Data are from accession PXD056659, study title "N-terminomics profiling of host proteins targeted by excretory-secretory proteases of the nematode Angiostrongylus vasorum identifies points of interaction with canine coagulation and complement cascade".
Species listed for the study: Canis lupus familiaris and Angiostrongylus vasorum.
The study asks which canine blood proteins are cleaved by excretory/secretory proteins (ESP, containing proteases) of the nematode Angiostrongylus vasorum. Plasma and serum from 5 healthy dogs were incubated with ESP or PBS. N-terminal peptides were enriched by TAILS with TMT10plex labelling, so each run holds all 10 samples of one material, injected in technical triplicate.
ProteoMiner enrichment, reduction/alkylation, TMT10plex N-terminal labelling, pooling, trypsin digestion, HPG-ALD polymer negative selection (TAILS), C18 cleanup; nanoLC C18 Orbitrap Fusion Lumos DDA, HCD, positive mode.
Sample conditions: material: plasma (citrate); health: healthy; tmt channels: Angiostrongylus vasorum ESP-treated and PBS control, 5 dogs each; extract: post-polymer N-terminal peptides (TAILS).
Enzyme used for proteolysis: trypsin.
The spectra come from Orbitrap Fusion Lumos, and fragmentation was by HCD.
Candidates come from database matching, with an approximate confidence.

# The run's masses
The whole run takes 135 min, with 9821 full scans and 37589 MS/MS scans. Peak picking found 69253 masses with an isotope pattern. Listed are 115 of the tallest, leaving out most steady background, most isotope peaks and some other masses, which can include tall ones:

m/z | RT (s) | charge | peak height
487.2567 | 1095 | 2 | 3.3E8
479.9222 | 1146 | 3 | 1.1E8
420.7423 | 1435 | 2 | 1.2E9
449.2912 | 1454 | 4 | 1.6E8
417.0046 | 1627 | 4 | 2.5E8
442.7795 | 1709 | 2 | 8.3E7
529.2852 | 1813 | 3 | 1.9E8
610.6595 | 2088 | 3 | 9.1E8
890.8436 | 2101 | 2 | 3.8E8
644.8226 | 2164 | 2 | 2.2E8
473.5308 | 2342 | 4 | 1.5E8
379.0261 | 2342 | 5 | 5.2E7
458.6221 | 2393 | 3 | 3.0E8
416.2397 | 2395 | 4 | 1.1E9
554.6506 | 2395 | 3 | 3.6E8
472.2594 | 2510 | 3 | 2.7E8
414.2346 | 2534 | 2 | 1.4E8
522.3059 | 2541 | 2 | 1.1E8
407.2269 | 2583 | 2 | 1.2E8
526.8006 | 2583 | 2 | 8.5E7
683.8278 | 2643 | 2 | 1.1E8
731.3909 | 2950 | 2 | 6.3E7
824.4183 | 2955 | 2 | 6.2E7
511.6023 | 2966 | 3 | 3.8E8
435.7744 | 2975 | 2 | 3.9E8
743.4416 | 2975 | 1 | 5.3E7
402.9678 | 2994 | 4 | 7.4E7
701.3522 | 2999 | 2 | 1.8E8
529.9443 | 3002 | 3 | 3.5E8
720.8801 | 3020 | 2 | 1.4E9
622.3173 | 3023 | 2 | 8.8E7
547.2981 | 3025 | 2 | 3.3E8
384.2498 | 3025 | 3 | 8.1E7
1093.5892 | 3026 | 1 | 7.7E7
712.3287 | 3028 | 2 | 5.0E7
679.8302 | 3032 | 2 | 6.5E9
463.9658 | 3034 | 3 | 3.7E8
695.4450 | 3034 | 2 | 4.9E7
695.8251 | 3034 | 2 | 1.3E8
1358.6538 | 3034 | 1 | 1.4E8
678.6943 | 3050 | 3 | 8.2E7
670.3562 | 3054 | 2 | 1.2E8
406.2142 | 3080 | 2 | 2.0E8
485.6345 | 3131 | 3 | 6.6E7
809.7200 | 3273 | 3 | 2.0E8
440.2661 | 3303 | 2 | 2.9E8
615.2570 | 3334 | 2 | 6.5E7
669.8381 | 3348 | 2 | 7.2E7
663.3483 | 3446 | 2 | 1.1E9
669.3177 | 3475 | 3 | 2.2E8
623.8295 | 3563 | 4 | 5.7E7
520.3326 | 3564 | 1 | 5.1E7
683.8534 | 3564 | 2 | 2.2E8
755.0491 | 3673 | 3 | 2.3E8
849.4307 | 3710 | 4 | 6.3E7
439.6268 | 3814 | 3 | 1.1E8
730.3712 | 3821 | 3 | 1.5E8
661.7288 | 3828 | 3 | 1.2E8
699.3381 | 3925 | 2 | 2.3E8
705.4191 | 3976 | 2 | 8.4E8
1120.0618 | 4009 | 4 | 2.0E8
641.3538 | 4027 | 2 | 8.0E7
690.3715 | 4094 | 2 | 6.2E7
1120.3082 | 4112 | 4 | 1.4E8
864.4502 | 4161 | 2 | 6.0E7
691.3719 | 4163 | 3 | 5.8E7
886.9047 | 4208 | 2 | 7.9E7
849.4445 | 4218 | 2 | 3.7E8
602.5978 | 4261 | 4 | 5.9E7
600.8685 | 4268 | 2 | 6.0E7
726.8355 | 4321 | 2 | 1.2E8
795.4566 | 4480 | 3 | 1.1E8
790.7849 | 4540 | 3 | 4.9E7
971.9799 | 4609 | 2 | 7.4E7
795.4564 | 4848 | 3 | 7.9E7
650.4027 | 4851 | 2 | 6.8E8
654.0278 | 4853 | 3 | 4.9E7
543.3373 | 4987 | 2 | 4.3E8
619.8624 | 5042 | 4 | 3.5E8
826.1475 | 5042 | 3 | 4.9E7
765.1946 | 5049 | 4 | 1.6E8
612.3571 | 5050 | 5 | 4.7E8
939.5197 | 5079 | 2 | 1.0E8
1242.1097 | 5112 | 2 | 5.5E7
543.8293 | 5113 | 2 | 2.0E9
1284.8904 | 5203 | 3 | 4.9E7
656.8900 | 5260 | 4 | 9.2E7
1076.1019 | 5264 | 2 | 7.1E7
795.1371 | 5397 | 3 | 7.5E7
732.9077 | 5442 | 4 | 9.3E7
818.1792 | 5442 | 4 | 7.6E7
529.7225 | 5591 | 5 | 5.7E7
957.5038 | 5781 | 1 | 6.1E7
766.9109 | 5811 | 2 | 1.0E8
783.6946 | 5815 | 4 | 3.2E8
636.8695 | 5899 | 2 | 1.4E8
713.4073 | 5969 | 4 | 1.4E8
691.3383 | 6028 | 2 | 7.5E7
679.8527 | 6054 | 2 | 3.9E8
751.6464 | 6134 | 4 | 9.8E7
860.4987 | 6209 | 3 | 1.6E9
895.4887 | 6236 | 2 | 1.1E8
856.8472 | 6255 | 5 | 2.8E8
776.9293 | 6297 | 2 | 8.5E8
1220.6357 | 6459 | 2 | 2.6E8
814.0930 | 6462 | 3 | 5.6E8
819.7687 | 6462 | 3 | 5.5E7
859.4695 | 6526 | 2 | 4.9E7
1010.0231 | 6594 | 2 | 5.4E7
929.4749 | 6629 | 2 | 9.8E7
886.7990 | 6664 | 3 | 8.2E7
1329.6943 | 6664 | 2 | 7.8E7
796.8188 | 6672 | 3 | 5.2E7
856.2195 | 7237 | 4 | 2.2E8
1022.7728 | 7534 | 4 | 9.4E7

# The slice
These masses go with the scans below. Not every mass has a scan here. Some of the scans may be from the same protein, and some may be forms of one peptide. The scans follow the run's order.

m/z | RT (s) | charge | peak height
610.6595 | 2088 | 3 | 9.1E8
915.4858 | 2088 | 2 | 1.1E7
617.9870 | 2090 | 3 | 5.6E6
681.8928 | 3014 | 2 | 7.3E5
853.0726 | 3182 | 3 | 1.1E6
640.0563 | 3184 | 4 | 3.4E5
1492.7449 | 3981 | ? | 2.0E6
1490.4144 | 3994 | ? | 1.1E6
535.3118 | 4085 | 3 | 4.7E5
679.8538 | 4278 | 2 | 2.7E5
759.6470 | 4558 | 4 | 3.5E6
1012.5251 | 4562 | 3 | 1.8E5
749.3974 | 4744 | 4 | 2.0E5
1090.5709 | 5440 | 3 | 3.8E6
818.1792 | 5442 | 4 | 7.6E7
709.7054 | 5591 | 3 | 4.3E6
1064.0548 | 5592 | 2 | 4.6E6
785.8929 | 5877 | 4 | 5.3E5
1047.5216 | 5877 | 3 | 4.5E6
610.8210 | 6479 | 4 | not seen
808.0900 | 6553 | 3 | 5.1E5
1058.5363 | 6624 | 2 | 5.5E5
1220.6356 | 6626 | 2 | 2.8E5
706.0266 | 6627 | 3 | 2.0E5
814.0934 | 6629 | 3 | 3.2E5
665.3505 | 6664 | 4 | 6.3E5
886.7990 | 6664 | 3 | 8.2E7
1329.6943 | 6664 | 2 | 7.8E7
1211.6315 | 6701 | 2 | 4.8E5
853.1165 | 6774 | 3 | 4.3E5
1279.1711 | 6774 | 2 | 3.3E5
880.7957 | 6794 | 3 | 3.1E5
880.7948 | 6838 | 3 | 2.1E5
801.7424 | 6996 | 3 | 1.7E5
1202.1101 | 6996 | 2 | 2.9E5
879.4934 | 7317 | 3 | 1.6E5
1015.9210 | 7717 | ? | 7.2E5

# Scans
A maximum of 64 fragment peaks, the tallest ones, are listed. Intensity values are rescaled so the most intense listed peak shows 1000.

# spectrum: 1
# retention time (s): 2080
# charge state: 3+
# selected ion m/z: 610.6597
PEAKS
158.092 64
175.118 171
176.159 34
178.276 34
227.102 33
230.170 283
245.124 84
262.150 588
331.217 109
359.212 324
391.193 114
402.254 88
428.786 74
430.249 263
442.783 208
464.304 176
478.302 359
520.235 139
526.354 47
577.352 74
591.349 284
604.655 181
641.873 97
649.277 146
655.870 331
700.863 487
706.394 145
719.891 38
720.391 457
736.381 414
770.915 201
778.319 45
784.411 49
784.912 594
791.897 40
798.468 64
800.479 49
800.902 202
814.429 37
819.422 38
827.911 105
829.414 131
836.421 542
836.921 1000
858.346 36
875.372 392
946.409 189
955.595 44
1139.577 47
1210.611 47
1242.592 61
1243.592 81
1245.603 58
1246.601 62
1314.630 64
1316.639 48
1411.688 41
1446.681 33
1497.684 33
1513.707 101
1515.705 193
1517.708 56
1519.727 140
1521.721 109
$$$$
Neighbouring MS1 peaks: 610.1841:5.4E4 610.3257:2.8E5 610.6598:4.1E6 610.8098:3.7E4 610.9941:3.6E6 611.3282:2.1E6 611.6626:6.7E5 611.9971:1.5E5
Explained peaks: y1 +R (175.118) | y2 +S (262.150) | y3 +E (391.193) | y4 +E (520.235) | y5 +E (649.277) | y6 +E (778.319) | y7 +P (875.372) | y8 +A (946.409) | y10++ +PK(+229.16) (700.863) | y11++ +A (736.381) | b1 +(+229.16)-E (359.212) | b2 +A (430.249) | b4++ +PK(+229.16) (442.783) | b5 +A (955.595) | b5++ (478.302) | b7++ +PE (591.349) | b8++ +E (655.870) | b9++ +E (720.391) | b10++ +E (784.912) | y1-NH3 (158.092) | y2-NH3 (245.124) | y7-NH3 (858.346) | b11-H2O++ (819.422) | a1 (331.217) | a2 (402.254) | parent-H2O+++ (604.655) | internal-PE (227.102) | internal-APK(+229.16) (526.354) | whole tag (230.170)
Ranking: {"(+229.16)-EAPK(+229.16)APEEEESR": "99%"}
From: C4a anaphylatoxin (LOC481722, A0A8P0PB17, Canis lupus)

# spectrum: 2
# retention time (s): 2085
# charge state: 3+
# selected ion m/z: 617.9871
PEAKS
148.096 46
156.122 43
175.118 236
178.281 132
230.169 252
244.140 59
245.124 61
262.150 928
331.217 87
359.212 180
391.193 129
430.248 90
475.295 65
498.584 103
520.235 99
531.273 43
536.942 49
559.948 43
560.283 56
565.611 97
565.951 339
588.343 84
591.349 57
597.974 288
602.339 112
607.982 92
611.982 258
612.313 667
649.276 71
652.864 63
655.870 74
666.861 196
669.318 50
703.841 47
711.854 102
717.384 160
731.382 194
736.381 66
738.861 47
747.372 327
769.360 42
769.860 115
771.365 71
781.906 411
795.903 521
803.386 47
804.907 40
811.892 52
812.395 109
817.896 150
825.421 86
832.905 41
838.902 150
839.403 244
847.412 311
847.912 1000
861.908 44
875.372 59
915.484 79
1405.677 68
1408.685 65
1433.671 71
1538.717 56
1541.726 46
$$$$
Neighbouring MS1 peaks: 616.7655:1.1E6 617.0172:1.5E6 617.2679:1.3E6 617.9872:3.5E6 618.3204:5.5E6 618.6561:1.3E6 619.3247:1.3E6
Against scan 1, this peptide measures about 21.98 Da heavier. Recurring here: scan 1's b1, b2, y1, y2, y3, y4 and y5. Shifted by that mass, divided by the ion's charge: that scan's b7++ to 602.339, b8++ to 666.861, b9++ to 731.382, b10++ to 795.903, y10++ to 711.854.
Explained peaks: y1 +R (175.118) | y2 +S (262.150) | y3 +E (391.193) | y4 +E (520.235) | y5 +E (649.276) | y10++ (711.854) | y11++ +A (747.372) | y11+++ (498.584) | b1 +(+229.16)-E (359.212) | b2 +A (430.248) | b7++ (602.339) | b8++ +E (666.861) | b9++ +E (731.382) | b10++ +E (795.903) | y2-H2O (244.140) | y2-NH3 (245.124) | y10-NH3 (1405.677) | y11-NH3++ (738.861) | a1 (331.217) | parent-H2O+++ (611.982) | parent-NH3+++ (612.313) | whole tag (230.169)
Ranking: {"(+229.16)-EAPK(+229.16)APEEEESR plus a sodium ion in place of a proton (+21.982 Da), site not determined": "90%"}
From: C4a anaphylatoxin (LOC481722, A0A8P0PB17, Canis lupus)

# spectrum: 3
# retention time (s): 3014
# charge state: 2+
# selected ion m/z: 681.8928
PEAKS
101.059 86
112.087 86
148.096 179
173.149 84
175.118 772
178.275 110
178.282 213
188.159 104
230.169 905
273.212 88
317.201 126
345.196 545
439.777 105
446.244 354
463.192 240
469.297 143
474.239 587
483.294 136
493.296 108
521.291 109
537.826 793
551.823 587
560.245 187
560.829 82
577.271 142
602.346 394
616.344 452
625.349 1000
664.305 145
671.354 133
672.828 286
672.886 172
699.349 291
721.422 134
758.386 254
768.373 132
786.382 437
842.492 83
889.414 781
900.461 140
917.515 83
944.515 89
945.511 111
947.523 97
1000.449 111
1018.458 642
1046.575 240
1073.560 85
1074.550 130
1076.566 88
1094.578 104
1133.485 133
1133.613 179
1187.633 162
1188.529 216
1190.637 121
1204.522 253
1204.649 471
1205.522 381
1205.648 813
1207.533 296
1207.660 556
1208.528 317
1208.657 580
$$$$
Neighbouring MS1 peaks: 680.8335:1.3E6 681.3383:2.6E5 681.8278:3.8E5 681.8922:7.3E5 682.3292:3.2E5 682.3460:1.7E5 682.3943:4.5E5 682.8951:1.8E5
Explained peaks: y5 (842.492) | y7 +GF (1046.575) | b1 +(+229.16)-S (317.201) | b3 +GF (521.291) | b4++ +K(+229.16) (439.777) | b5++ +S (483.294) | b6++ +H (551.823) | b7++ +E (616.344) | a3 (493.296) | parent-H2O++ (672.886) | whole tag (230.169)
Ranking: {"(+229.16)-SGFK(+229.16)SHEL": "65%"}
From: C4a anaphylatoxin (LOC481722, A0A8P0PB17, Canis lupus), if the peptide is right

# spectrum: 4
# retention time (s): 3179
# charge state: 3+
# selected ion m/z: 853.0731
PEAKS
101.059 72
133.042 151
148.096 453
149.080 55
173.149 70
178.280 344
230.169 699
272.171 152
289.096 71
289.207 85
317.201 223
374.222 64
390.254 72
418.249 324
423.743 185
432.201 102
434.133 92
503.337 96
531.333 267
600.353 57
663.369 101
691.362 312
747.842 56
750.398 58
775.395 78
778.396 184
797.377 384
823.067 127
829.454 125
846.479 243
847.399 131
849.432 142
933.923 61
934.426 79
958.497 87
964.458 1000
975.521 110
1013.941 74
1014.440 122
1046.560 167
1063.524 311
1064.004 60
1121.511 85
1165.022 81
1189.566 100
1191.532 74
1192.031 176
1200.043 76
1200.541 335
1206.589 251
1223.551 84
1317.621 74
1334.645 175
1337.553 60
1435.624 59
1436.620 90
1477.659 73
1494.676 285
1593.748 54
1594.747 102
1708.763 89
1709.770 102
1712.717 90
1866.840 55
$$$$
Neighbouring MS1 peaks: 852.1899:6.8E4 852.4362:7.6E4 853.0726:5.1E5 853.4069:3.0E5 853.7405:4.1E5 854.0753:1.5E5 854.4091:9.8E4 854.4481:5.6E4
Explained peaks: y2 +PR (272.171) | y3 +C(+57.02) (432.201) | y5 +GK(+229.16) (846.479) | y5++ (423.743) | y6 +E (975.521) | y7 +A (1046.560) | y8 +C(+57.02) (1206.589) | y9 +Q (1334.645) | y10 +C(+57.02) (1494.676) | y10++ (747.842) | y11 +V (1593.748) | y11++ (797.377) | y12 +D (1708.763) | y14 +SA (1866.840) | y14++ (933.923) | y15++ +C(+57.02) (1013.941) | b1 +(+229.16)-S (317.201) | b2 +T (418.249) | b3 +L (531.333) | b4 +C(+57.02) (691.362) | b5 +S (778.396) | b6 +A (849.432) | b7 +D (964.458) | b8 +V (1063.524) | b9 +C(+57.02) (1223.551) | y5-NH3 (829.454) | y6-NH3 (958.497) | y8-NH3 (1189.566) | y9-NH3 (1317.621) | y10-NH3 (1477.659) | a1 (289.207) | a2 (390.254) | a3 (503.337) | a4 (663.369) | a5 (750.398) | parent-NH3+++ (847.399) | internal-C(+57.02)Q (289.096) | internal-C(+57.02)SAD (434.133) | imm. C(cam) (133.042) | whole tag (230.169) | y14++ isotope (934.426) | y15++ isotope (1014.440) | y11 isotope (1594.747) | y12 isotope (1709.770)
Ranking: {"(+229.16)-STLC(+57.02)SADVC(+57.02)QC(+57.02)AEGK(+229.16)C(+57.02)PR": "99%"}
From: C4a anaphylatoxin (LOC481722, A0A8P0PB17, Canis lupus)

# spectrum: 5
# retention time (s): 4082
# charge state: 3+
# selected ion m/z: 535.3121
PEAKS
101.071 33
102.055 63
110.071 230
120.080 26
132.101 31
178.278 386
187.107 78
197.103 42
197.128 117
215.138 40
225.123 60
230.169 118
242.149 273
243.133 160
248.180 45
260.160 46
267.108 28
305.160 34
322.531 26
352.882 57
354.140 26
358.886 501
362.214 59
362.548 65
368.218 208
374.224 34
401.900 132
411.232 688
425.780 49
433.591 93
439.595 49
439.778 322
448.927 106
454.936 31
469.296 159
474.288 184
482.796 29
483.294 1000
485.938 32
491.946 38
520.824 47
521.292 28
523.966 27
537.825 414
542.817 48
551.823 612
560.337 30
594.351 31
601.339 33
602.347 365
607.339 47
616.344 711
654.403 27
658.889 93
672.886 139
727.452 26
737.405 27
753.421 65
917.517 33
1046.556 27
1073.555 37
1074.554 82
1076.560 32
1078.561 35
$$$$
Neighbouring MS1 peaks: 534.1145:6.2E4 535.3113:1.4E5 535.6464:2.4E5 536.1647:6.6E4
Explained peaks: y1 +L (132.101) | y2 +Q (260.160) | b2 +(+229.16)-SG (374.224) | b3 +F (521.292) | b4++ +K(+229.16) (439.778) | b5++ +S (483.294) | b6++ +H (551.823) | b7++ +E (616.344) | b8++ +L (672.886) | y2-H2O (242.149) | y2-NH3 (243.133) | b5-H2O++ (474.288) | b6-H2O++ (542.817) | b7-H2O++ (607.339) | internal-HE (267.108) | internal-SHE (354.140) | imm. Q (101.071) | imm. E (102.055) | imm. H (110.071) | imm. F (120.080) | whole tag (230.169)
Ranking: {"(+229.16)-SGFK(+229.16)SHELQL": "99%"}
From: C4a anaphylatoxin (LOC481722, A0A8P0PB17, Canis lupus)

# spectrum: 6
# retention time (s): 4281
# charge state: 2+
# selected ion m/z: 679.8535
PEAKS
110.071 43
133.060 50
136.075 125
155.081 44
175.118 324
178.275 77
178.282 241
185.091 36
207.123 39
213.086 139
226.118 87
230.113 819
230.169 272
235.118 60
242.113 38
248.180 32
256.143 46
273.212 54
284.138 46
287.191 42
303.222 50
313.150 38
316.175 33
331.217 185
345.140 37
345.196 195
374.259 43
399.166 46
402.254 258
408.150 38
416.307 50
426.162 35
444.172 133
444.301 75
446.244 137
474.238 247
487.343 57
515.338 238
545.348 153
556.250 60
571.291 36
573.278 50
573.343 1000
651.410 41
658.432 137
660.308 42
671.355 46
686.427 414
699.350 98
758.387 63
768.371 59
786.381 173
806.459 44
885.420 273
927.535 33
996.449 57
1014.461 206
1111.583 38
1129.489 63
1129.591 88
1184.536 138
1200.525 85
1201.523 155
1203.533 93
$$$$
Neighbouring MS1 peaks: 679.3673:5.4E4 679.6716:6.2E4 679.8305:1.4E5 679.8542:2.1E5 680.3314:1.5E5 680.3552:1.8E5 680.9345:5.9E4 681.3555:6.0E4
Explained peaks: y1 +N (133.060) | y2 +P (230.113) | y3 +D (345.140) | b1 +(+229.16)-T (331.217) | b2 +L (444.301) | b3 +E (573.343) | b4 +I (686.427) | b7 +PGS (927.535) | b9 +SD (1129.591) | y2-NH3 (213.086) | b9-H2O (1111.583) | a1 (303.222) | a2 (416.307) | a3 (545.348) | a4 (658.432) | internal-PGS (242.113) | internal-PGSSD (444.172) | whole tag (230.169)
Ranking: {"(+229.16)-TLEIPGSSDPN": "99%"}
From: C4a anaphylatoxin (LOC481722, A0A8P0PB17, Canis lupus)

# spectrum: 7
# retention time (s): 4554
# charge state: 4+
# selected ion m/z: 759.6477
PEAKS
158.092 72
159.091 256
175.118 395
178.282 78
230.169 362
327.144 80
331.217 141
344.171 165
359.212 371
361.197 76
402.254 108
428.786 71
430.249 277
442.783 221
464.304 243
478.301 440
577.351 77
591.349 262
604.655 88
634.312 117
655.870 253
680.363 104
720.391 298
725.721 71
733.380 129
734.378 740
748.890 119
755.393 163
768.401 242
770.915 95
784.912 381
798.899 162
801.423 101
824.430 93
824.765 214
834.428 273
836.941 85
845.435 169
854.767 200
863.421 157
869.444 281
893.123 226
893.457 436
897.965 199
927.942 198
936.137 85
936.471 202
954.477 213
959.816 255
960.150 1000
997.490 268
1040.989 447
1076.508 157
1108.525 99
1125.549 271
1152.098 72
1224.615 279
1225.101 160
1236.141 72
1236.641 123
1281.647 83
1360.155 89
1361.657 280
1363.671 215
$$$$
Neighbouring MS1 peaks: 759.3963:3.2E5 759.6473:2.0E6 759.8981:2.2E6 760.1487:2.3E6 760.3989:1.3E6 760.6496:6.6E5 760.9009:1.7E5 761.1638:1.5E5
Against scan 1, this peptide measures about 1205.60 Da heavier. The peaks in common include scan 1's b2, b4++, b5++, b7++, b8++, b9++, b10++ and y1.
Explained peaks: y1 +R (175.118) | y2 +W (361.197) | y4 +C(+57.02)I (634.312) | y5 +V (733.380) | y6 +T (834.428) | y7 +Y (997.490) | y8 +Q (1125.549) | y9 +V (1224.615) | y11++ +SR (734.378) | y12++ +E (798.899) | y13++ +E (863.421) | y14++ +E (927.942) | y16++ +PE (1040.989) | y17++ +A (1076.508) | y19+++ +PK(+229.16) (869.444) | y20+++ +A (893.123) | b1 +(+229.16)-E (359.212) | b2 +A (430.249) | b4++ +PK(+229.16) (442.783) | b5++ +A (478.301) | b7++ +PE (591.349) | b8++ +E (655.870) | b9++ +E (720.391) | b10++ +E (784.912) | b12+++ +SR (604.655) | b14+++ +VQ (680.363) | b16++ +YT (1152.098) | b16+++ (768.401) | b17+++ +V (801.423) | b18++ +C(+57.02) (1281.647) | b18+++ (854.767) | y1-NH3 (158.092) | y2-NH3 (344.171) | y8-NH3 (1108.525) | b12-NH3++ (897.965) | a1 (331.217) | a2 (402.254) | parent-NH3++++ (755.393) | imm. W (159.091) | whole tag (230.169) | y20+++ isotope (893.457)
Ranking: {"(+229.16)-EAPK(+229.16)APEEEESRVQYTVC(+57.02)IWR": "99%"}
From: C4a anaphylatoxin (LOC481722, A0A8P0PB17, Canis lupus)

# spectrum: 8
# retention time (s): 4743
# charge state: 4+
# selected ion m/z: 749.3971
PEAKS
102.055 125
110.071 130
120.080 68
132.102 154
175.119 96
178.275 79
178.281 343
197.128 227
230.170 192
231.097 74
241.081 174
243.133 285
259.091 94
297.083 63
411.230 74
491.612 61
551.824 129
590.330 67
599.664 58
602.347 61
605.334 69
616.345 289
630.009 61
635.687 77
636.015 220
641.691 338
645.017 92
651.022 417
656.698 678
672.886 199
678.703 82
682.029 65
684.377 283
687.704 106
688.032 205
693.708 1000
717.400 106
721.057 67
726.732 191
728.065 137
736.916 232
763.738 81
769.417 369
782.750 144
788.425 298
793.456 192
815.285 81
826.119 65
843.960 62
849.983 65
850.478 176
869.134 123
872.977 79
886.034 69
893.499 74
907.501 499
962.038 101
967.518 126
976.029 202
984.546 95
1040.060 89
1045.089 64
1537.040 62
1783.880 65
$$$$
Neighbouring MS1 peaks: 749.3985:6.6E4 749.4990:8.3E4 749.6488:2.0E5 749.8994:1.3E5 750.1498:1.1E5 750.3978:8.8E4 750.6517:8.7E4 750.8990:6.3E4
Compared with scan 5, the neutral mass is about 1390.64 Da heavier. Shared peaks include scan 5's b6++, b7++, b8++ and y1.
Explained peaks: y1 +L (132.102) | b6++ (551.824) | b7++ +E (616.345) | b7+++ (411.230) | b8++ +L (672.886) | b9++ +Q (736.916) | b9+++ (491.612) | b10++ +L (793.456) | b11++ +N (850.478) | b12++ +N (907.501) | b12+++ (605.334) | b13++ +H (976.029) | b13+++ (651.022) | b14++ +Q (1040.060) | b14+++ (693.708) | b15+++ +V (726.732) | b16+++ +Q (769.417) | b17+++ +G (788.425) | b18+++ +L (826.119) | b19+++ +E (869.134) | y2-H2O (243.133) | b13-NH3++ (967.518) | internal-EE-CO (231.097) | internal-EE-H2O (241.081) | internal-EE (259.091) | imm. E (102.055) | imm. H (110.071) | imm. F (120.080) | whole tag (230.170)
Ranking: {"(+229.16)-SGFK(+229.16)SHELQLNNHQVQGLEEEL": "99%"}
From: C4a anaphylatoxin (LOC481722, A0A8P0PB17, Canis lupus)

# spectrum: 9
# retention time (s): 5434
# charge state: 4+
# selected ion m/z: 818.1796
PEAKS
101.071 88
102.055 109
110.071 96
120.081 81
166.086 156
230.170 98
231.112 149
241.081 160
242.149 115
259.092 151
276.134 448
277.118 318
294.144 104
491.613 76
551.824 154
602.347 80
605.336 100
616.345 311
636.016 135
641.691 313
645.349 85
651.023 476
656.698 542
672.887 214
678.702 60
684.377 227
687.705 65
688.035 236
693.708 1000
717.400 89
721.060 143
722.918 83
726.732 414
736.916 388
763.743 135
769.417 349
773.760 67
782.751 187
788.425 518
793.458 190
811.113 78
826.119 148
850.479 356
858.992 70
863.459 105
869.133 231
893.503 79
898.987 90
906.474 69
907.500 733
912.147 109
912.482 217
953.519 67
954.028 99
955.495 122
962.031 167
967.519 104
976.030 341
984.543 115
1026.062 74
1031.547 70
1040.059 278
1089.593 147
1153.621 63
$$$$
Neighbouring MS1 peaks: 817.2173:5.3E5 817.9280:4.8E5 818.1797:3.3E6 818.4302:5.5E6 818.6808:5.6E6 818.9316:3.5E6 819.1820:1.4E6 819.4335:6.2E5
Against scan 8, the neutral mass is about 275.13 Da heavier. The peaks in common include that scan's b13+++, b14++, b14+++, b15+++, b16+++, b17+++, b18+++ and b19+++.
Explained peaks: y1 +F (166.086) | y2 +Q (294.144) | b6++ (551.824) | b7++ +E (616.345) | b8++ +L (672.887) | b9++ +Q (736.916) | b9+++ (491.613) | b10++ +L (793.458) | b11++ +N (850.479) | b12++ +N (907.500) | b12+++ (605.336) | b13++ +H (976.030) | b13+++ (651.023) | b14++ +Q (1040.059) | b14+++ (693.708) | b15++ +V (1089.593) | b15+++ (726.732) | b16++ +Q (1153.621) | b16+++ (769.417) | b17+++ +G (788.425) | b18+++ +L (826.119) | b19+++ +E (869.133) | b20+++ +E (912.147) | y2-H2O (276.134) | y2-NH3 (277.118) | b12-NH3++ (898.987) | b13-NH3++ (967.519) | b14-NH3++ (1031.547) | internal-EE-H2O (241.081) | internal-LQ (242.149) | internal-EE (259.092) | imm. Q (101.071) | imm. E (102.055) | imm. H (110.071) | imm. F (120.081) | whole tag (230.170) | b20+++ isotope (912.482)
Ranking: {"(+229.16)-SGFK(+229.16)SHELQLNNHQVQGLEEELQF": "99%"}
From: C4a anaphylatoxin (LOC481722, A0A8P0PB17, Canis lupus)

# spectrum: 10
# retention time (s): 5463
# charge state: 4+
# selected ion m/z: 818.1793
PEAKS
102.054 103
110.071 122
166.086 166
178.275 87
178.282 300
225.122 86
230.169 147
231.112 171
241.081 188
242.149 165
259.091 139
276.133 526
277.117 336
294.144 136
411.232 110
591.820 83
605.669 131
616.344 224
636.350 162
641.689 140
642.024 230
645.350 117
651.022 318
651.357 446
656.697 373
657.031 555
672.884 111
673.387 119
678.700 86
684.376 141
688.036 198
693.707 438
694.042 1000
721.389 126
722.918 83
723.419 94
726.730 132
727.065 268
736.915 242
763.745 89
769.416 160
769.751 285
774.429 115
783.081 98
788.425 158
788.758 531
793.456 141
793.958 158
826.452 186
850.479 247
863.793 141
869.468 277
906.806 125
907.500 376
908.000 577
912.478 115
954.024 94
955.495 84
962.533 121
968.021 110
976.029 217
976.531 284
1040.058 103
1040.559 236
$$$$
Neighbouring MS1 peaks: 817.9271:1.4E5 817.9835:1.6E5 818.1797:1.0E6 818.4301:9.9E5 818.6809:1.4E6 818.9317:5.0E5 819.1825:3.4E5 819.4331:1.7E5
Same precursor as scan 9 and at about the same time. Shared peaks include that scan's b13+++, b14++, b14+++, b15+++, b16+++, b17+++, y1 and y2.
Explained peaks: y1 +F (166.086) | y2 +Q (294.144) | b7++ (616.344) | b7+++ (411.232) | b8++ +L (672.884) | b9++ +Q (736.915) | b10++ +L (793.456) | b11++ +N (850.479) | b12++ +N (907.500) | b13++ +H (976.029) | b13+++ (651.022) | b14++ +Q (1040.058) | b14+++ (693.707) | b15+++ +V (726.730) | b16+++ +Q (769.416) | b17+++ +G (788.425) | y2-H2O (276.133) | y2-NH3 (277.117) | imm. E (102.054) | imm. H (110.071) | whole tag (230.169) | b13+++ isotope (651.357) | b8++ isotope (673.387) | b14+++ isotope (694.042) | b15+++ isotope (727.065) | b16+++ isotope (769.751) | b10++ isotope (793.958) | b12++ isotope (908.000) | b13++ isotope (976.531) | b14++ isotope (1040.559)
Ranking: {"(+229.16)-SGFK(+229.16)SHELQLNNHQVQGLEEELQF": "99%"}
From: C4a anaphylatoxin (LOC481722, A0A8P0PB17, Canis lupus)

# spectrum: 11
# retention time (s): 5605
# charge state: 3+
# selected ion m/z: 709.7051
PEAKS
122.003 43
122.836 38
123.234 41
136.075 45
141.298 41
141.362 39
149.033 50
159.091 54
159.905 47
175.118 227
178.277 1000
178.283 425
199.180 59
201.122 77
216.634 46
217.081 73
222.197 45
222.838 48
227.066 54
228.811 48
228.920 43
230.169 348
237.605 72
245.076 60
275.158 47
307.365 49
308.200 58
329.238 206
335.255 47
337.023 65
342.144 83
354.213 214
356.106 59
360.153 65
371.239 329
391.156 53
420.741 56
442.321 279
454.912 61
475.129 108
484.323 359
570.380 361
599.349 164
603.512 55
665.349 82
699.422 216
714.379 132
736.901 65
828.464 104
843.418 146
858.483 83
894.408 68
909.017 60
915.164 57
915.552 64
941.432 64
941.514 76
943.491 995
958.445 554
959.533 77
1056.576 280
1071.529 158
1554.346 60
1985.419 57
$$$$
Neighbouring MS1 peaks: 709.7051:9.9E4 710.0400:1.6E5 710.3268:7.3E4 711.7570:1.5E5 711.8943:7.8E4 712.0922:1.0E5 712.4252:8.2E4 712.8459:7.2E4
Explained peaks: y1 +R (175.118) | y3 +PV (371.239) | y4 +I (484.323) | y5 +D (599.349) | y6 +D (714.379) | y7 +E (843.418) | y8 +D (958.445) | y9 +I (1071.529) | b1 +(+229.16)-V (329.238) | b2 +L (442.321) | b3 +Q (570.380) | b4 +E (699.422) | b5 +E (828.464) | b6 +D (943.491) | b7 +L (1056.576) | y3-NH3 (354.213) | internal-ED-CO (217.081) | internal-ED-H2O (227.066) | internal-ED (245.076) | internal-DEDD (475.129) | whole tag (230.169)
Ranking: {"(+229.16)-VLQEEDLIDEDDIPVR": "99%"}
From: C4a anaphylatoxin (LOC481722, A0A8P0PB17, Canis lupus)

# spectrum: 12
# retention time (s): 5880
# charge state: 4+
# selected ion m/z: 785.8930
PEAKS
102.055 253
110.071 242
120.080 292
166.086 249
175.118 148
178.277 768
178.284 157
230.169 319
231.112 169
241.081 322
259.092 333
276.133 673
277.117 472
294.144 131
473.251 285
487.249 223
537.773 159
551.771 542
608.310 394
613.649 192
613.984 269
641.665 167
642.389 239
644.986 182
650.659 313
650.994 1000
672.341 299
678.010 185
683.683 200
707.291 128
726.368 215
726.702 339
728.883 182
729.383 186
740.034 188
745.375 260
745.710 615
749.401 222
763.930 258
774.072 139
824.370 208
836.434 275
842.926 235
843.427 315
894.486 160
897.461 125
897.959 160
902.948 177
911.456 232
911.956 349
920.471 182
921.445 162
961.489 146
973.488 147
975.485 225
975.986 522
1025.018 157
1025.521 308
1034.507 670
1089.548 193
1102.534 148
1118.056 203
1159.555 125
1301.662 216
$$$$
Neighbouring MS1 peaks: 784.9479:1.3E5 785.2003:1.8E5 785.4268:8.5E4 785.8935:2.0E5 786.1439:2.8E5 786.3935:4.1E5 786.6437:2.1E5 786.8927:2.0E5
Against scan 10, the neutral mass is about 129.15 Da lighter. Recurring here: that scan's y1 and y2. Shifted by that mass, divided by the ion's charge: scan 10's b7++ to 551.771, b8++ to 608.310, b9++ to 672.341, b10++ to 728.883, b12++ to 842.926.
Explained peaks: y1 +F (166.086) | y2 +Q (294.144) | b4 (749.401) | b5 +S (836.434) | b6 +H (973.488) | b6++ (487.249) | b7 +E (1102.534) | b7++ (551.771) | b8++ +L (608.310) | b9++ +Q (672.341) | b10++ +L (728.883) | b12++ +NN (842.926) | b13++ +H (911.456) | b14++ +Q (975.485) | b14+++ (650.659) | b15++ +V (1025.018) | b15+++ (683.683) | b16+++ +Q (726.368) | b17+++ +G (745.375) | y2-H2O (276.133) | y2-NH3 (277.117) | b13-NH3++ (902.948) | imm. E (102.055) | imm. H (110.071) | imm. F (120.080) | whole tag (230.169) | b16+++ isotope (726.702) | b10++ isotope (729.383) | b17+++ isotope (745.710) | b12++ isotope (843.427) | b13++ isotope (911.956) | b15++ isotope (1025.521)
Ranking: {"(+229.16)-SGFK(+100.02)SHELQLNNHQVQGLEEELQF": "90%"}
From: C4a anaphylatoxin (LOC481722, A0A8P0PB17, Canis lupus)

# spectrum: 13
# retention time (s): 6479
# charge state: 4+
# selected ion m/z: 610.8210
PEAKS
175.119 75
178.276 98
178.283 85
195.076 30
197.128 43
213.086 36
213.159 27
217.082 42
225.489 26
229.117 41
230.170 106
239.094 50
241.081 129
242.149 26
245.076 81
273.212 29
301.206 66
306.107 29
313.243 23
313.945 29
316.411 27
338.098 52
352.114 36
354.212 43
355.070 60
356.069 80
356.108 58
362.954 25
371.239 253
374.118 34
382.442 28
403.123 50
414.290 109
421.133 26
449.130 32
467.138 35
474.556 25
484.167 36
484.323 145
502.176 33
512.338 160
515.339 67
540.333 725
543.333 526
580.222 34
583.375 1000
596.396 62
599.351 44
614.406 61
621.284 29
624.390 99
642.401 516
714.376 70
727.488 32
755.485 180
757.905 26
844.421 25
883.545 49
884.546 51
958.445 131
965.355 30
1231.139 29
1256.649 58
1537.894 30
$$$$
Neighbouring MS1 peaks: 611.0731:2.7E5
Against scan 11, the neutral mass is about 313.16 Da heavier. Recurring here: that scan's y1, y3, y4, y5, y6 and y8. Shifted by that mass: that scan's b1 to 642.401 (b4 here), b2 to 755.485 (b5 here), b3 to 883.545 (b6 here), b6 to 1256.649 (b9 here).
Explained peaks: y1 +R (175.119) | y3 +PV (371.239) | y4 +I (484.323) | y5 +D (599.351) | y6 +D (714.376) | y8 +DE (958.445) | b1 +(+229.16)-A (301.206) | b2 +L (414.290) | b3 +E (543.333) | b4 +V (642.401) | b5 +L (755.485) | b6 +Q (883.545) | b9 +EED (1256.649) | y3-NH3 (354.212) | b4-H2O (624.390) | a1 (273.212) | a3 (515.339) | a4 (614.406) | a5 (727.488) | internal-EED-H2O (356.108) | internal-EED (374.118) | internal-QEED (502.176) | whole tag (230.170) | b6 isotope (884.546)
Ranking: {"(+229.16)-ALEVLQEEDLIDEDDIPVR": "99%"}
From: C4a anaphylatoxin (LOC481722, A0A8P0PB17, Canis lupus)

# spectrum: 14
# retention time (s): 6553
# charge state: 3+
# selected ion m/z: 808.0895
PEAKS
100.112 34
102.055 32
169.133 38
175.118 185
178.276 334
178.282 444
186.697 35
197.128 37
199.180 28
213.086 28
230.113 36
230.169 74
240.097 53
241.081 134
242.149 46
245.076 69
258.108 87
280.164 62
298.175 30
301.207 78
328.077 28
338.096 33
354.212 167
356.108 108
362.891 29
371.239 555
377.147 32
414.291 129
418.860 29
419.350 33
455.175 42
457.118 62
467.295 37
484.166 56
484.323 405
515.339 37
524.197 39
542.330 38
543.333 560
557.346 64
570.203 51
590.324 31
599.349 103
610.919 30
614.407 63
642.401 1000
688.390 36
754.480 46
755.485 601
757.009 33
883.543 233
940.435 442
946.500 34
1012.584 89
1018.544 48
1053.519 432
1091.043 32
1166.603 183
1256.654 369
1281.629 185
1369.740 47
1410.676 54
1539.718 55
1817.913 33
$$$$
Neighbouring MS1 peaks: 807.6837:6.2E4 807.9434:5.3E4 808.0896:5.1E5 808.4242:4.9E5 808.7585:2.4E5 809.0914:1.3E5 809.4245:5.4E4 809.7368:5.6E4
Explained peaks: y1 +R (175.118) | y3 +PV (371.239) | y4 +I (484.323) | y5 +D (599.349) | y8 +D(-18.01)ED (940.435) | y9 +I (1053.519) | y10 +L (1166.603) | y11 +D (1281.629) | y12 +E (1410.676) | y13 +E (1539.718) | b1 +(+229.16)-A (301.207) | b2 +L (414.291) | b3 +E (543.333) | b4 +V (642.401) | b5 +L (755.485) | b6 +Q (883.543) | b7 +E (1012.584) | b9 +ED (1256.654) | b10 +L (1369.740) | y3-NH3 (354.212) | y4-NH3 (467.295) | a3 (515.339) | a4 (614.407) | internal-PV-CO (169.133) | internal-PV (197.128) | internal-QE-CO (230.113) | internal-QE-H2O (240.097) | internal-LQ (242.149) | internal-ED (245.076) | internal-QE (258.108) | internal-ID(-18.01)ED (455.175) | internal-D(-18.01)EDD (457.118) | imm. E (102.055) | whole tag (230.169)
Ranking: {"(+229.16)-ALEVLQEEDLID(-18.01)EDDIPVR": "35%", "(+229.16)-ALEVLQEEDLIDED(-18.01)DIPVR": "35%", "(+229.16)-ALEVLQEEDLIDE(-18.01)DDIPVR": "20%"}
Same sequence; the site is what is uncertain.
From: C4a anaphylatoxin (LOC481722, A0A8P0PB17, Canis lupus)

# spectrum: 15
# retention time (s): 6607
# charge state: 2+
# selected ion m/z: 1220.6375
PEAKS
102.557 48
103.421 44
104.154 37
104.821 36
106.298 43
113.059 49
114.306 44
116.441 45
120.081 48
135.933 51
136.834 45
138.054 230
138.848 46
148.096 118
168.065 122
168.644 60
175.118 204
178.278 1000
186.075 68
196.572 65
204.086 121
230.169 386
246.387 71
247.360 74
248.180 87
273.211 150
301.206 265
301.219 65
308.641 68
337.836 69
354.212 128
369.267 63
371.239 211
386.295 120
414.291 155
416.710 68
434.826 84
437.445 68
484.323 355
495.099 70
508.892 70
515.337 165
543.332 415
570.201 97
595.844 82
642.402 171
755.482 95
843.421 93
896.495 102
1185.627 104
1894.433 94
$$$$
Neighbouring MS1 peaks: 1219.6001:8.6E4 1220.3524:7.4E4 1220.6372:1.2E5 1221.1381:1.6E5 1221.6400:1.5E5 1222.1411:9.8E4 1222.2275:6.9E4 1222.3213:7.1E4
The same neutral mass as scan 13, in a different charge state, but 2 min later. Recurring here: that scan's b1, b2, b3, b4, b5, y1, y3 and y4.
Explained peaks: y1 +R (175.118) | y3 +PV (371.239) | y4 +I (484.323) | y7 +EDD (843.421) | b1 +(+229.16)-A (301.206) | b2 +L (414.291) | b3 +E (543.332) | b4 +V (642.402) | b5 +L (755.482) | y3-NH3 (354.212) | a1 (273.211) | a2 (386.295) | a3 (515.337) | whole tag (230.169)
Ranking: {"(+229.16)-ALEVLQEEDLIDEDDIPVR": "99%"}
From: C4a anaphylatoxin (LOC481722, A0A8P0PB17, Canis lupus)

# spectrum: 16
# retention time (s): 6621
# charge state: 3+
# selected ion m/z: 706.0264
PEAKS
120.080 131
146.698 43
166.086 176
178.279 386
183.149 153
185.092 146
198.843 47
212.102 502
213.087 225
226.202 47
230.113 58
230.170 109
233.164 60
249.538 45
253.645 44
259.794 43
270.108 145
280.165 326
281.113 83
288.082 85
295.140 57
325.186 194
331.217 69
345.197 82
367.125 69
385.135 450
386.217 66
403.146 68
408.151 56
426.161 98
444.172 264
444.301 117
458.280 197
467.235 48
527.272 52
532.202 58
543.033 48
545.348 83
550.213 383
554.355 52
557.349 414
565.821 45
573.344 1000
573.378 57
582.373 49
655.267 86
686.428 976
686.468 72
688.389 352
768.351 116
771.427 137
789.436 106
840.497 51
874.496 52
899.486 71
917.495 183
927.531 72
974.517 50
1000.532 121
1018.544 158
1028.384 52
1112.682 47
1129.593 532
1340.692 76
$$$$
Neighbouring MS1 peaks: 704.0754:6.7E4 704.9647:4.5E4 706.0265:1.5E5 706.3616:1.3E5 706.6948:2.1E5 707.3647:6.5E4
Relative to scan 6, this peptide measures about 757.36 Da heavier. The peaks in common include that scan's b1, b2, b3, b4, b7 and b9.
Explained peaks: y1 +F (166.086) | y2 +D (281.113) | y5 +PDG (550.213) | b1 +(+229.16)-T (331.217) | b2 +L (444.301) | b3 +E (573.344) | b4 +I (686.428) | b6 +PG (840.497) | b7 +S (927.531) | b9 +SD (1129.593) | b11 +PN (1340.692) | y5-H2O (532.202) | a3 (545.348) | internal-PDG (270.108) | internal-DGD (288.082) | internal-PNI (325.186) | internal-PDGD (385.135) | internal-PGSSD (444.172) | imm. F (120.080) | whole tag (230.170)
Ranking: {"(+229.16)-TLEIPGSSDPNIIPDGDF": "99%"}
From: C4a anaphylatoxin (LOC481722, A0A8P0PB17, Canis lupus)

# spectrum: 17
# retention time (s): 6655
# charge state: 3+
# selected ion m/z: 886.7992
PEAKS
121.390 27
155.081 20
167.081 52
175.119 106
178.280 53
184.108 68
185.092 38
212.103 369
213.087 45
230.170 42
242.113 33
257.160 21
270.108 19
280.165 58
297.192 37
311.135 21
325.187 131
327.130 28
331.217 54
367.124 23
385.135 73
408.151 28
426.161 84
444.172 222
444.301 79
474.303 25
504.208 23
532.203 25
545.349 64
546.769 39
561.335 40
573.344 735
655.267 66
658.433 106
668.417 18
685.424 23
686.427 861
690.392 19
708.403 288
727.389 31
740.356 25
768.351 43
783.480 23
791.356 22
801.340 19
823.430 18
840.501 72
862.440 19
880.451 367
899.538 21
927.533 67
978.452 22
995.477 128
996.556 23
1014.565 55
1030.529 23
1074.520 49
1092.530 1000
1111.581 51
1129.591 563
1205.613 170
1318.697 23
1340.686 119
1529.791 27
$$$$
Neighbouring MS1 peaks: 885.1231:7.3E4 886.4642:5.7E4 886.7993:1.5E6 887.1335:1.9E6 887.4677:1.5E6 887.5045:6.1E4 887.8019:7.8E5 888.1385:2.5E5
Relative to scan 16, this peptide measures about 542.32 Da heavier. The peaks in common include scan 16's b1, b2, b3, b4, b6, b7, b9 and b11. Moved by the same mass: that scan's y1 to 708.403 (y6 here), y2 to 823.430 (y7 here), y5 to 1092.530 (y10 here).
Explained peaks: y1 +R (175.119) | y4 +SLV (474.303) | y5 +S (561.335) | y6 +F (708.403) | y7 +D (823.430) | y8 +G (880.451) | y9 +D (995.477) | y10 +P (1092.530) | y10++ (546.769) | y11 +I (1205.613) | y12 +I (1318.697) | y14 +PN (1529.791) | b1 +(+229.16)-T (331.217) | b2 +L (444.301) | b3 +E (573.344) | b4 +I (686.427) | b5 +P (783.480) | b6 +G (840.501) | b7 +S (927.533) | b8 +S (1014.565) | b9 +D (1129.591) | b11 +PN (1340.686) | y2-NH3 (257.160) | y6-H2O (690.392) | y8-H2O (862.440) | y9-NH3 (978.452) | y10-H2O (1074.520) | b4-H2O (668.417) | b8-H2O (996.556) | b9-H2O (1111.581) | a3 (545.349) | a4 (658.433) | a7 (899.538) | internal-PG (155.081) | internal-PN-CO (184.108) | internal-DP-CO (185.092) | internal-PN (212.103) | internal-DP (213.087) | internal-PGS (242.113) | internal-PDG (270.108) | internal-PNI (325.187) | internal-DPN (327.130) | internal-PDGD (385.135) | internal-PGSSD (444.172) | internal-PDGDF (532.203) | whole tag (230.170)
Ranking: {"(+229.16)-TLEIPGSSDPNIIPDGDFSSLVR": "99%"}
From: C4a anaphylatoxin (LOC481722, A0A8P0PB17, Canis lupus)

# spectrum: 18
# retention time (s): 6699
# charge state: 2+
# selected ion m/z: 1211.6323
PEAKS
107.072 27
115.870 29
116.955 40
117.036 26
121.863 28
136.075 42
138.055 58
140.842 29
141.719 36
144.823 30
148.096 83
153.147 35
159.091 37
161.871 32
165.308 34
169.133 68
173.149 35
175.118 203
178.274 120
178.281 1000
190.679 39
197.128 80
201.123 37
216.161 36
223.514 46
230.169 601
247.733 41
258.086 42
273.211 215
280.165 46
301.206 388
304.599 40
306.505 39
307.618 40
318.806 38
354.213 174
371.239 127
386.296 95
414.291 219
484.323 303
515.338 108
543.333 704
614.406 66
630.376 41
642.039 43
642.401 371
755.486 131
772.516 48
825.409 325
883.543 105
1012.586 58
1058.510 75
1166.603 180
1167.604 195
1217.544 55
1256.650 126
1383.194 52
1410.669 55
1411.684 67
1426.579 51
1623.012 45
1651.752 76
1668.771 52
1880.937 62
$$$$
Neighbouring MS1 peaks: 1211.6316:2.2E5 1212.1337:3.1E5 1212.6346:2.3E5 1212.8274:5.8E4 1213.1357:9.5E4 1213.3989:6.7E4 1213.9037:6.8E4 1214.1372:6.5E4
Explained peaks: y1 +R (175.118) | y3 +PV (371.239) | y4 +I (484.323) | y7 +ED(-18.01)D (825.409) | y10 +LID (1166.603) | y12 +ED (1410.669) | b1 +(+229.16)-A (301.206) | b2 +L (414.291) | b3 +E (543.333) | b4 +V (642.401) | b5 +L (755.486) | b6 +Q (883.543) | b7 +E (1012.586) | b9 +ED (1256.650) | y3-NH3 (354.213) | a1 (273.211) | a2 (386.296) | a3 (515.338) | a4 (614.406) | internal-PV-CO (169.133) | internal-PV (197.128) | whole tag (230.169) | y10 isotope (1167.604) | y12 isotope (1411.684)
Ranking: {"(+229.16)-ALEVLQEEDLIDED(-18.01)DIPVR": "35%", "(+229.16)-ALEVLQEEDLIDEDD(-18.01)IPVR": "35%", "(+229.16)-ALEVLQEEDLIDE(-18.01)DDIPVR": "20%"}
Same sequence; the site is what is uncertain.
From: C4a anaphylatoxin (LOC481722, A0A8P0PB17, Canis lupus)

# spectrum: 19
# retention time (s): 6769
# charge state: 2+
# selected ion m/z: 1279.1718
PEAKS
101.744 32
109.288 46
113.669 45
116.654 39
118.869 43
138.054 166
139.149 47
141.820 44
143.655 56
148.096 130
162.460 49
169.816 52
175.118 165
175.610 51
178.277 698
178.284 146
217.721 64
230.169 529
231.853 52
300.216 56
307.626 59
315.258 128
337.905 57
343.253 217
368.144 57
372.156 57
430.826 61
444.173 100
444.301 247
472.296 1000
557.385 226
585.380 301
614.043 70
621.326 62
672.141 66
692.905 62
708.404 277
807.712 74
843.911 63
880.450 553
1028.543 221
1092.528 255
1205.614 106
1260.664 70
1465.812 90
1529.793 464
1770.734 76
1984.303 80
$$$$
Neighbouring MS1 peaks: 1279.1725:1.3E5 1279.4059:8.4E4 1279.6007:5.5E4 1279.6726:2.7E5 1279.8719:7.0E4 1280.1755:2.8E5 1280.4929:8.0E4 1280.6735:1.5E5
Relative to scan 17, this peptide measures about 101.05 Da lighter. The peaks in common include that scan's y1, y6, y8, y10, y11 and y14. Moved by the same mass: scan 17's b2 to 343.253 (b1 here), b3 to 472.296 (b2 here), b4 to 585.380 (b3 here), b9 to 1028.543 (b8 here).
Explained peaks: y1 +R (175.118) | y6 (708.404) | y8 +GD (880.450) | y10 +PD (1092.528) | y11 +I (1205.614) | y14 +PNI (1529.793) | b1 +(+229.16)-L (343.253) | b2 +E (472.296) | b3 +I (585.380) | b8 (1028.543) | b12 (1465.812) | a1 (315.258) | a2 (444.301) | a3 (557.385) | internal-PGSSD (444.173) | whole tag (230.169)
Ranking: {"(+229.16)-LEIPGSSDPNIIPDGDFSSLVR": "90%"}
From: C4a anaphylatoxin (LOC481722, A0A8P0PB17, Canis lupus)

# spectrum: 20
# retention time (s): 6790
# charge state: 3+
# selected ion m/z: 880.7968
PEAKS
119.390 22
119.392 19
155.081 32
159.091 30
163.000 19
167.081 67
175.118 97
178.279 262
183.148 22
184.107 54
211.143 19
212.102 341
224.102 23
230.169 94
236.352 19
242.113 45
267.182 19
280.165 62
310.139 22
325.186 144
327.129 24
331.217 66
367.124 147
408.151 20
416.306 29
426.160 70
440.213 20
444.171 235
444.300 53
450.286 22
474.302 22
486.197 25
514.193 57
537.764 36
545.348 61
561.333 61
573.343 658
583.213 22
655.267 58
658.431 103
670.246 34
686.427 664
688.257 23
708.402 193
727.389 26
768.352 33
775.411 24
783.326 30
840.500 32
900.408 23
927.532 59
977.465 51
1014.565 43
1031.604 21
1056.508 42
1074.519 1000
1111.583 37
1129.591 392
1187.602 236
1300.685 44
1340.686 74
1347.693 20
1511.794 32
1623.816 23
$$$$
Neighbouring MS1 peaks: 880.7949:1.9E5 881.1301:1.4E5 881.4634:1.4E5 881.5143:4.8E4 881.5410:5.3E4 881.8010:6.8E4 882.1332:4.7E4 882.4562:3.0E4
Explained peaks: y1 +R (175.118) | y4 +SLV (474.302) | y5 +S (561.333) | y6 +F (708.402) | y9 +D(-18.01)GD (977.465) | y10 +P (1074.519) | y10++ (537.764) | y11 +I (1187.602) | y12 +I (1300.685) | y14 +PN (1511.794) | b1 +(+229.16)-T (331.217) | b2 +L (444.300) | b3 +E (573.343) | b4 +I (686.427) | b6 +PG (840.500) | b7 +S (927.532) | b8 +S (1014.565) | b9 +D (1129.591) | b11 +PN (1340.686) | y10-H2O (1056.508) | b9-H2O (1111.583) | a2 (416.306) | a3 (545.348) | a4 (658.431) | internal-PG (155.081) | internal-IP-CO (183.148) | internal-PN-CO (184.107) | internal-IP (211.143) | internal-PN (212.102) | internal-PGS-H2O (224.102) | internal-PGS (242.113) | internal-PNI (325.186) | internal-DPN (327.129) | internal-PD(-18.01)GD (367.124) | internal-DPNI (440.213) | internal-PGSSD (444.171) | internal-PD(-18.01)GDF (514.193) | whole tag (230.169)
Ranking: {"(+229.16)-TLEIPGSSDPNIIPD(-18.01)GDFSSLVR": "45%", "(+229.16)-TLEIPGSSDPNIIPDGD(-18.01)FSSLVR": "45%"}
Same sequence; the site is what is uncertain.
From: C4a anaphylatoxin (LOC481722, A0A8P0PB17, Canis lupus)

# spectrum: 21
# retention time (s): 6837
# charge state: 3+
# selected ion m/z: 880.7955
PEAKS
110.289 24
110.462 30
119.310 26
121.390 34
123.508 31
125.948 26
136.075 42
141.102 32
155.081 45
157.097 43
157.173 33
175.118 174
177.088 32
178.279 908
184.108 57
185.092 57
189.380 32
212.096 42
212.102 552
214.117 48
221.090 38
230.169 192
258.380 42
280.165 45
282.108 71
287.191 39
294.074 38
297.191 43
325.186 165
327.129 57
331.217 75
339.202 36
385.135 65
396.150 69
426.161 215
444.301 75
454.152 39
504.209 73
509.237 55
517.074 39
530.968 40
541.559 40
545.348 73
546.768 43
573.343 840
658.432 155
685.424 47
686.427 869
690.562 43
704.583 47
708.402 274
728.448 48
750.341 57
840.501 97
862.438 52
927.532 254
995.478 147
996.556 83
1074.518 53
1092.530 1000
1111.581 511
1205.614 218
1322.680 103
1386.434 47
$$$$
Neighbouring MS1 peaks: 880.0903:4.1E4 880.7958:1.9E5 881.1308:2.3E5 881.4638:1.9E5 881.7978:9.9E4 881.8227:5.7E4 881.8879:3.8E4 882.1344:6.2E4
Compared with scan 17, this peptide measures about 18.01 Da lighter. The peaks in common include that scan's b6, b7, y1, y6, y9, y10, y10++ and y11. Shifted by that mass: that scan's b8 to 996.556, b9 to 1111.581, b11 to 1322.680.
Explained peaks: y1 +R (175.118) | y6 (708.402) | y9 +DGD (995.478) | y10 +P (1092.530) | y10++ (546.768) | y11 +I (1205.614) | b1 +(+229.16)-T (331.217) | b2 +L (444.301) | b3 +E (573.343) | b4 +I (686.427) | b6 +PG (840.501) | b7 +S (927.532) | b8 +S(-18.01) (996.556) | b9 +D (1111.581) | b11 +PN (1322.680) | y8-H2O (862.438) | y10-H2O (1074.518) | a3 (545.348) | a4 (658.432) | internal-PG (155.081) | internal-PN-CO (184.108) | internal-PN (212.102) | internal-S(-18.01)DP (282.108) | internal-PNI (325.186) | internal-DPN (327.129) | internal-PDGD (385.135) | internal-S(-18.01)DPN (396.150) | internal-PGSS(-18.01)D (426.161) | whole tag (230.169)
Ranking: {"(+229.16)-TLEIPGSS(-18.01)DPNIIPDGDFSSLVR": "65%", "(+229.16)-TLEIPGSSD(-18.01)PNIIPDGDFSSLVR": "25%"}
Same sequence; the site is what is uncertain.
From: C4a anaphylatoxin (LOC481722, A0A8P0PB17, Canis lupus)

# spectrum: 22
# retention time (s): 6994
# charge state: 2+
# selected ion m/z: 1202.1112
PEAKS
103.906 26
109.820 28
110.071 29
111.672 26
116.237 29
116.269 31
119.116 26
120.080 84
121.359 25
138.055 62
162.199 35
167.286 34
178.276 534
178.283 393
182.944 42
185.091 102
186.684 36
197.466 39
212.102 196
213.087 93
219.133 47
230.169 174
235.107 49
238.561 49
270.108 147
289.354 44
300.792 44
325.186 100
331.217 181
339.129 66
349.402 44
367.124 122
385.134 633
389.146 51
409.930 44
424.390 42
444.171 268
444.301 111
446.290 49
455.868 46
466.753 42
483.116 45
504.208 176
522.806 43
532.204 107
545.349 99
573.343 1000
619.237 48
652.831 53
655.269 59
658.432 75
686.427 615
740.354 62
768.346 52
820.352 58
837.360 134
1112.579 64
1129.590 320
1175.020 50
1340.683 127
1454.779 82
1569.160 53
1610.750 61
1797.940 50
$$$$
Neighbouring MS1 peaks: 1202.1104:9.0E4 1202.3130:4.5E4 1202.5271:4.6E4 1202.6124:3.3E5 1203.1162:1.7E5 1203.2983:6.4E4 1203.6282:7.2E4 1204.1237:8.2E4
Against scan 17, this peptide measures about 255.17 Da lighter. Recurring here: that scan's b1, b2, b3, b4, b9 and b11. Moved by the same mass: scan 17's y4 to 219.133 (y2 here), y10 to 837.360 (y8 here).
Explained peaks: y2 +SL (219.133) | y8 (837.360) | b1 +(+229.16)-T (331.217) | b2 +L (444.301) | b3 +E (573.343) | b4 +I (686.427) | b9 (1129.590) | b11 +PN (1340.683) | a3 (545.349) | a4 (658.432) | internal-PDG (270.108) | internal-PNI (325.186) | internal-PDGD (385.134) | internal-PGSSD (444.171) | internal-PDGDF (532.204) | internal-PDGDFS (619.237) | imm. F (120.080) | whole tag (230.169)
Ranking: {"(+229.16)-TLEIPGSSDPNIIPDGDFSSL": "85%"}
From: C4a anaphylatoxin (LOC481722, A0A8P0PB17, Canis lupus)

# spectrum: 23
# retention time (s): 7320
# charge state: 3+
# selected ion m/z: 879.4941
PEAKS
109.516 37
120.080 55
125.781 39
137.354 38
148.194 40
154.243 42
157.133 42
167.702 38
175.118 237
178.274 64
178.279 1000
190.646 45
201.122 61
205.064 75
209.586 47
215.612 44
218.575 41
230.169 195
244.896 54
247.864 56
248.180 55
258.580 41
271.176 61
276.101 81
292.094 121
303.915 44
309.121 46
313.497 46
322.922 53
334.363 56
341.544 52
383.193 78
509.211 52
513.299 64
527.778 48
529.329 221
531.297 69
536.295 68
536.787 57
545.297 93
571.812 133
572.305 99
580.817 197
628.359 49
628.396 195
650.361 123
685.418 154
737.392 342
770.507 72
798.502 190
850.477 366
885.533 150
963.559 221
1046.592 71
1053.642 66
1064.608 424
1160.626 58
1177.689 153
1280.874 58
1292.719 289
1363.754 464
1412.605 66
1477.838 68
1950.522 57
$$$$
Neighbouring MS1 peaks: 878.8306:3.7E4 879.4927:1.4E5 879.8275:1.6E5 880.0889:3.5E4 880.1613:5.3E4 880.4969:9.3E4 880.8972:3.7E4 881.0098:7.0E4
Explained peaks: y1 +R (175.118) | y6 (650.361) | y7 +S (737.392) | y8 +L (850.477) | y9 +L (963.559) | y10 +T (1064.608) | y11 +I (1177.689) | y12 +D (1292.719) | y13 +A (1363.754) | b3 +NGK(+229.16) (529.329) | b4 +V (628.396) | b5 +G (685.418) | b6 +L (798.502) | b7 +S (885.533) | b9++ +GM(+15.99) (545.297) | b10 +A (1160.626) | b10++ (580.817) | y2-NH3 (271.176) | y10-H2O (1046.592) | b9-H2O++ (536.295) | b9-NH3++ (536.787) | b10-H2O++ (571.812) | b10-NH3++ (572.305) | b11-H2O++ (628.359) | a6 (770.507) | internal-LS (201.122) | internal-GM(+15.99) (205.064) | internal-GM(+15.99)A (276.101) | internal-SGM(+15.99) (292.094) | imm. F (120.080) | whole tag (230.169)
Ranking: {"NGK(+229.16)VGLSGM(+15.99)AIADITLLSGFSALR": "99%"}
From: C4a anaphylatoxin (LOC481722, A0A8P0PB17, Canis lupus)

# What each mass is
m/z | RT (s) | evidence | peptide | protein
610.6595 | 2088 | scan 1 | (+229.16)-EAPK(+229.16)APEEEESR | C4a anaphylatoxin (A0A8P0PB17)
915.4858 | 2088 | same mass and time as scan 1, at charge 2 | (+229.16)-EAPK(+229.16)APEEEESR | C4a anaphylatoxin (A0A8P0PB17)
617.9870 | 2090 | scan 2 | (+229.16)-EAPK(+229.16)APEEEESR plus a sodium ion in place of a proton (+21.982 Da), site not determined | C4a anaphylatoxin (A0A8P0PB17)
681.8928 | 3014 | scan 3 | (+229.16)-SGFK(+229.16)SHEL (uncertain) | C4a anaphylatoxin (A0A8P0PB17), if the peptide is right
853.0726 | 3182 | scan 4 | (+229.16)-STLC(+57.02)SADVC(+57.02)QC(+57.02)AEGK(+229.16)C(+57.02)PR | C4a anaphylatoxin (A0A8P0PB17)
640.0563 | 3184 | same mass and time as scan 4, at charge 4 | (+229.16)-STLC(+57.02)SADVC(+57.02)QC(+57.02)AEGK(+229.16)C(+57.02)PR | C4a anaphylatoxin (A0A8P0PB17)
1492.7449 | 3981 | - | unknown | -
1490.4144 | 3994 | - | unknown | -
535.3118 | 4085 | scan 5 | (+229.16)-SGFK(+229.16)SHELQL | C4a anaphylatoxin (A0A8P0PB17)
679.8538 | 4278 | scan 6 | (+229.16)-TLEIPGSSDPN | C4a anaphylatoxin (A0A8P0PB17)
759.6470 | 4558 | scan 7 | (+229.16)-EAPK(+229.16)APEEEESRVQYTVC(+57.02)IWR | C4a anaphylatoxin (A0A8P0PB17)
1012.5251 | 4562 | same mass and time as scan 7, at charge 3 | (+229.16)-EAPK(+229.16)APEEEESRVQYTVC(+57.02)IWR | C4a anaphylatoxin (A0A8P0PB17)
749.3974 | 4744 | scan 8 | (+229.16)-SGFK(+229.16)SHELQLNNHQVQGLEEEL | C4a anaphylatoxin (A0A8P0PB17)
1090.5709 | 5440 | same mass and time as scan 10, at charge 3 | (+229.16)-SGFK(+229.16)SHELQLNNHQVQGLEEELQF | C4a anaphylatoxin (A0A8P0PB17)
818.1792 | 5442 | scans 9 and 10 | (+229.16)-SGFK(+229.16)SHELQLNNHQVQGLEEELQF | C4a anaphylatoxin (A0A8P0PB17)
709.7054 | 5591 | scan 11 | (+229.16)-VLQEEDLIDEDDIPVR | C4a anaphylatoxin (A0A8P0PB17)
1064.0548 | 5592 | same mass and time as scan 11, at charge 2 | (+229.16)-VLQEEDLIDEDDIPVR | C4a anaphylatoxin (A0A8P0PB17)
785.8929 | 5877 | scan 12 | (+229.16)-SGFK(+100.02)SHELQLNNHQVQGLEEELQF | C4a anaphylatoxin (A0A8P0PB17)
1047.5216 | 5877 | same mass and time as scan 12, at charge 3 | (+229.16)-SGFK(+100.02)SHELQLNNHQVQGLEEELQF | C4a anaphylatoxin (A0A8P0PB17)
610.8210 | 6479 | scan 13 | (+229.16)-ALEVLQEEDLIDEDDIPVR | C4a anaphylatoxin (A0A8P0PB17)
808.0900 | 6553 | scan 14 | (+229.16)-ALEVLQEEDLID(-18.01)EDDIPVR (site uncertain) | C4a anaphylatoxin (A0A8P0PB17)
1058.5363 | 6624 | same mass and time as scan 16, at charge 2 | (+229.16)-TLEIPGSSDPNIIPDGDF | C4a anaphylatoxin (A0A8P0PB17)
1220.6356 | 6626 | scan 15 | (+229.16)-ALEVLQEEDLIDEDDIPVR | C4a anaphylatoxin (A0A8P0PB17)
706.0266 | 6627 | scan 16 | (+229.16)-TLEIPGSSDPNIIPDGDF | C4a anaphylatoxin (A0A8P0PB17)
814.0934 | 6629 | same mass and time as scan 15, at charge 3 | (+229.16)-ALEVLQEEDLIDEDDIPVR | C4a anaphylatoxin (A0A8P0PB17)
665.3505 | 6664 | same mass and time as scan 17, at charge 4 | (+229.16)-TLEIPGSSDPNIIPDGDFSSLVR | C4a anaphylatoxin (A0A8P0PB17)
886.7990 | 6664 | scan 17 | (+229.16)-TLEIPGSSDPNIIPDGDFSSLVR | C4a anaphylatoxin (A0A8P0PB17)
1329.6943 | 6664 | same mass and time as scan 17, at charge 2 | (+229.16)-TLEIPGSSDPNIIPDGDFSSLVR | C4a anaphylatoxin (A0A8P0PB17)
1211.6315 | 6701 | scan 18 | (+229.16)-ALEVLQEEDLIDED(-18.01)DIPVR (site uncertain) | C4a anaphylatoxin (A0A8P0PB17)
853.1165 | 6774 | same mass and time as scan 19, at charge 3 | (+229.16)-LEIPGSSDPNIIPDGDFSSLVR | C4a anaphylatoxin (A0A8P0PB17)
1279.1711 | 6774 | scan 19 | (+229.16)-LEIPGSSDPNIIPDGDFSSLVR | C4a anaphylatoxin (A0A8P0PB17)
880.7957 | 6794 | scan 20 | (+229.16)-TLEIPGSSDPNIIPD(-18.01)GDFSSLVR (site uncertain) | C4a anaphylatoxin (A0A8P0PB17)
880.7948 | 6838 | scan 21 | (+229.16)-TLEIPGSS(-18.01)DPNIIPDGDFSSLVR (site uncertain) | C4a anaphylatoxin (A0A8P0PB17)
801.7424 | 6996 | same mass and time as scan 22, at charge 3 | (+229.16)-TLEIPGSSDPNIIPDGDFSSL | C4a anaphylatoxin (A0A8P0PB17)
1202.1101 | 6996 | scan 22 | (+229.16)-TLEIPGSSDPNIIPDGDFSSL | C4a anaphylatoxin (A0A8P0PB17)
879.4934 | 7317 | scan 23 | NGK(+229.16)VGLSGM(+15.99)AIADITLLSGFSALR | C4a anaphylatoxin (A0A8P0PB17)
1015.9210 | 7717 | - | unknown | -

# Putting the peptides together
- Scans 1, 2, 4, 5, 6, 7, 8, 9, 10, 11, 12, 13, 14, 15, 16, 17, 18, 19, 20, 21, 22 and 23: 14 peptides of C4a anaphylatoxin (LOC481722, A0A8P0PB17, Canis lupus). These scans cover residues 911-929, 1111-1133, 1491-1514, 1608-1652 and 1734-1751 of its 1898 residues. Scan 3 may belong here too.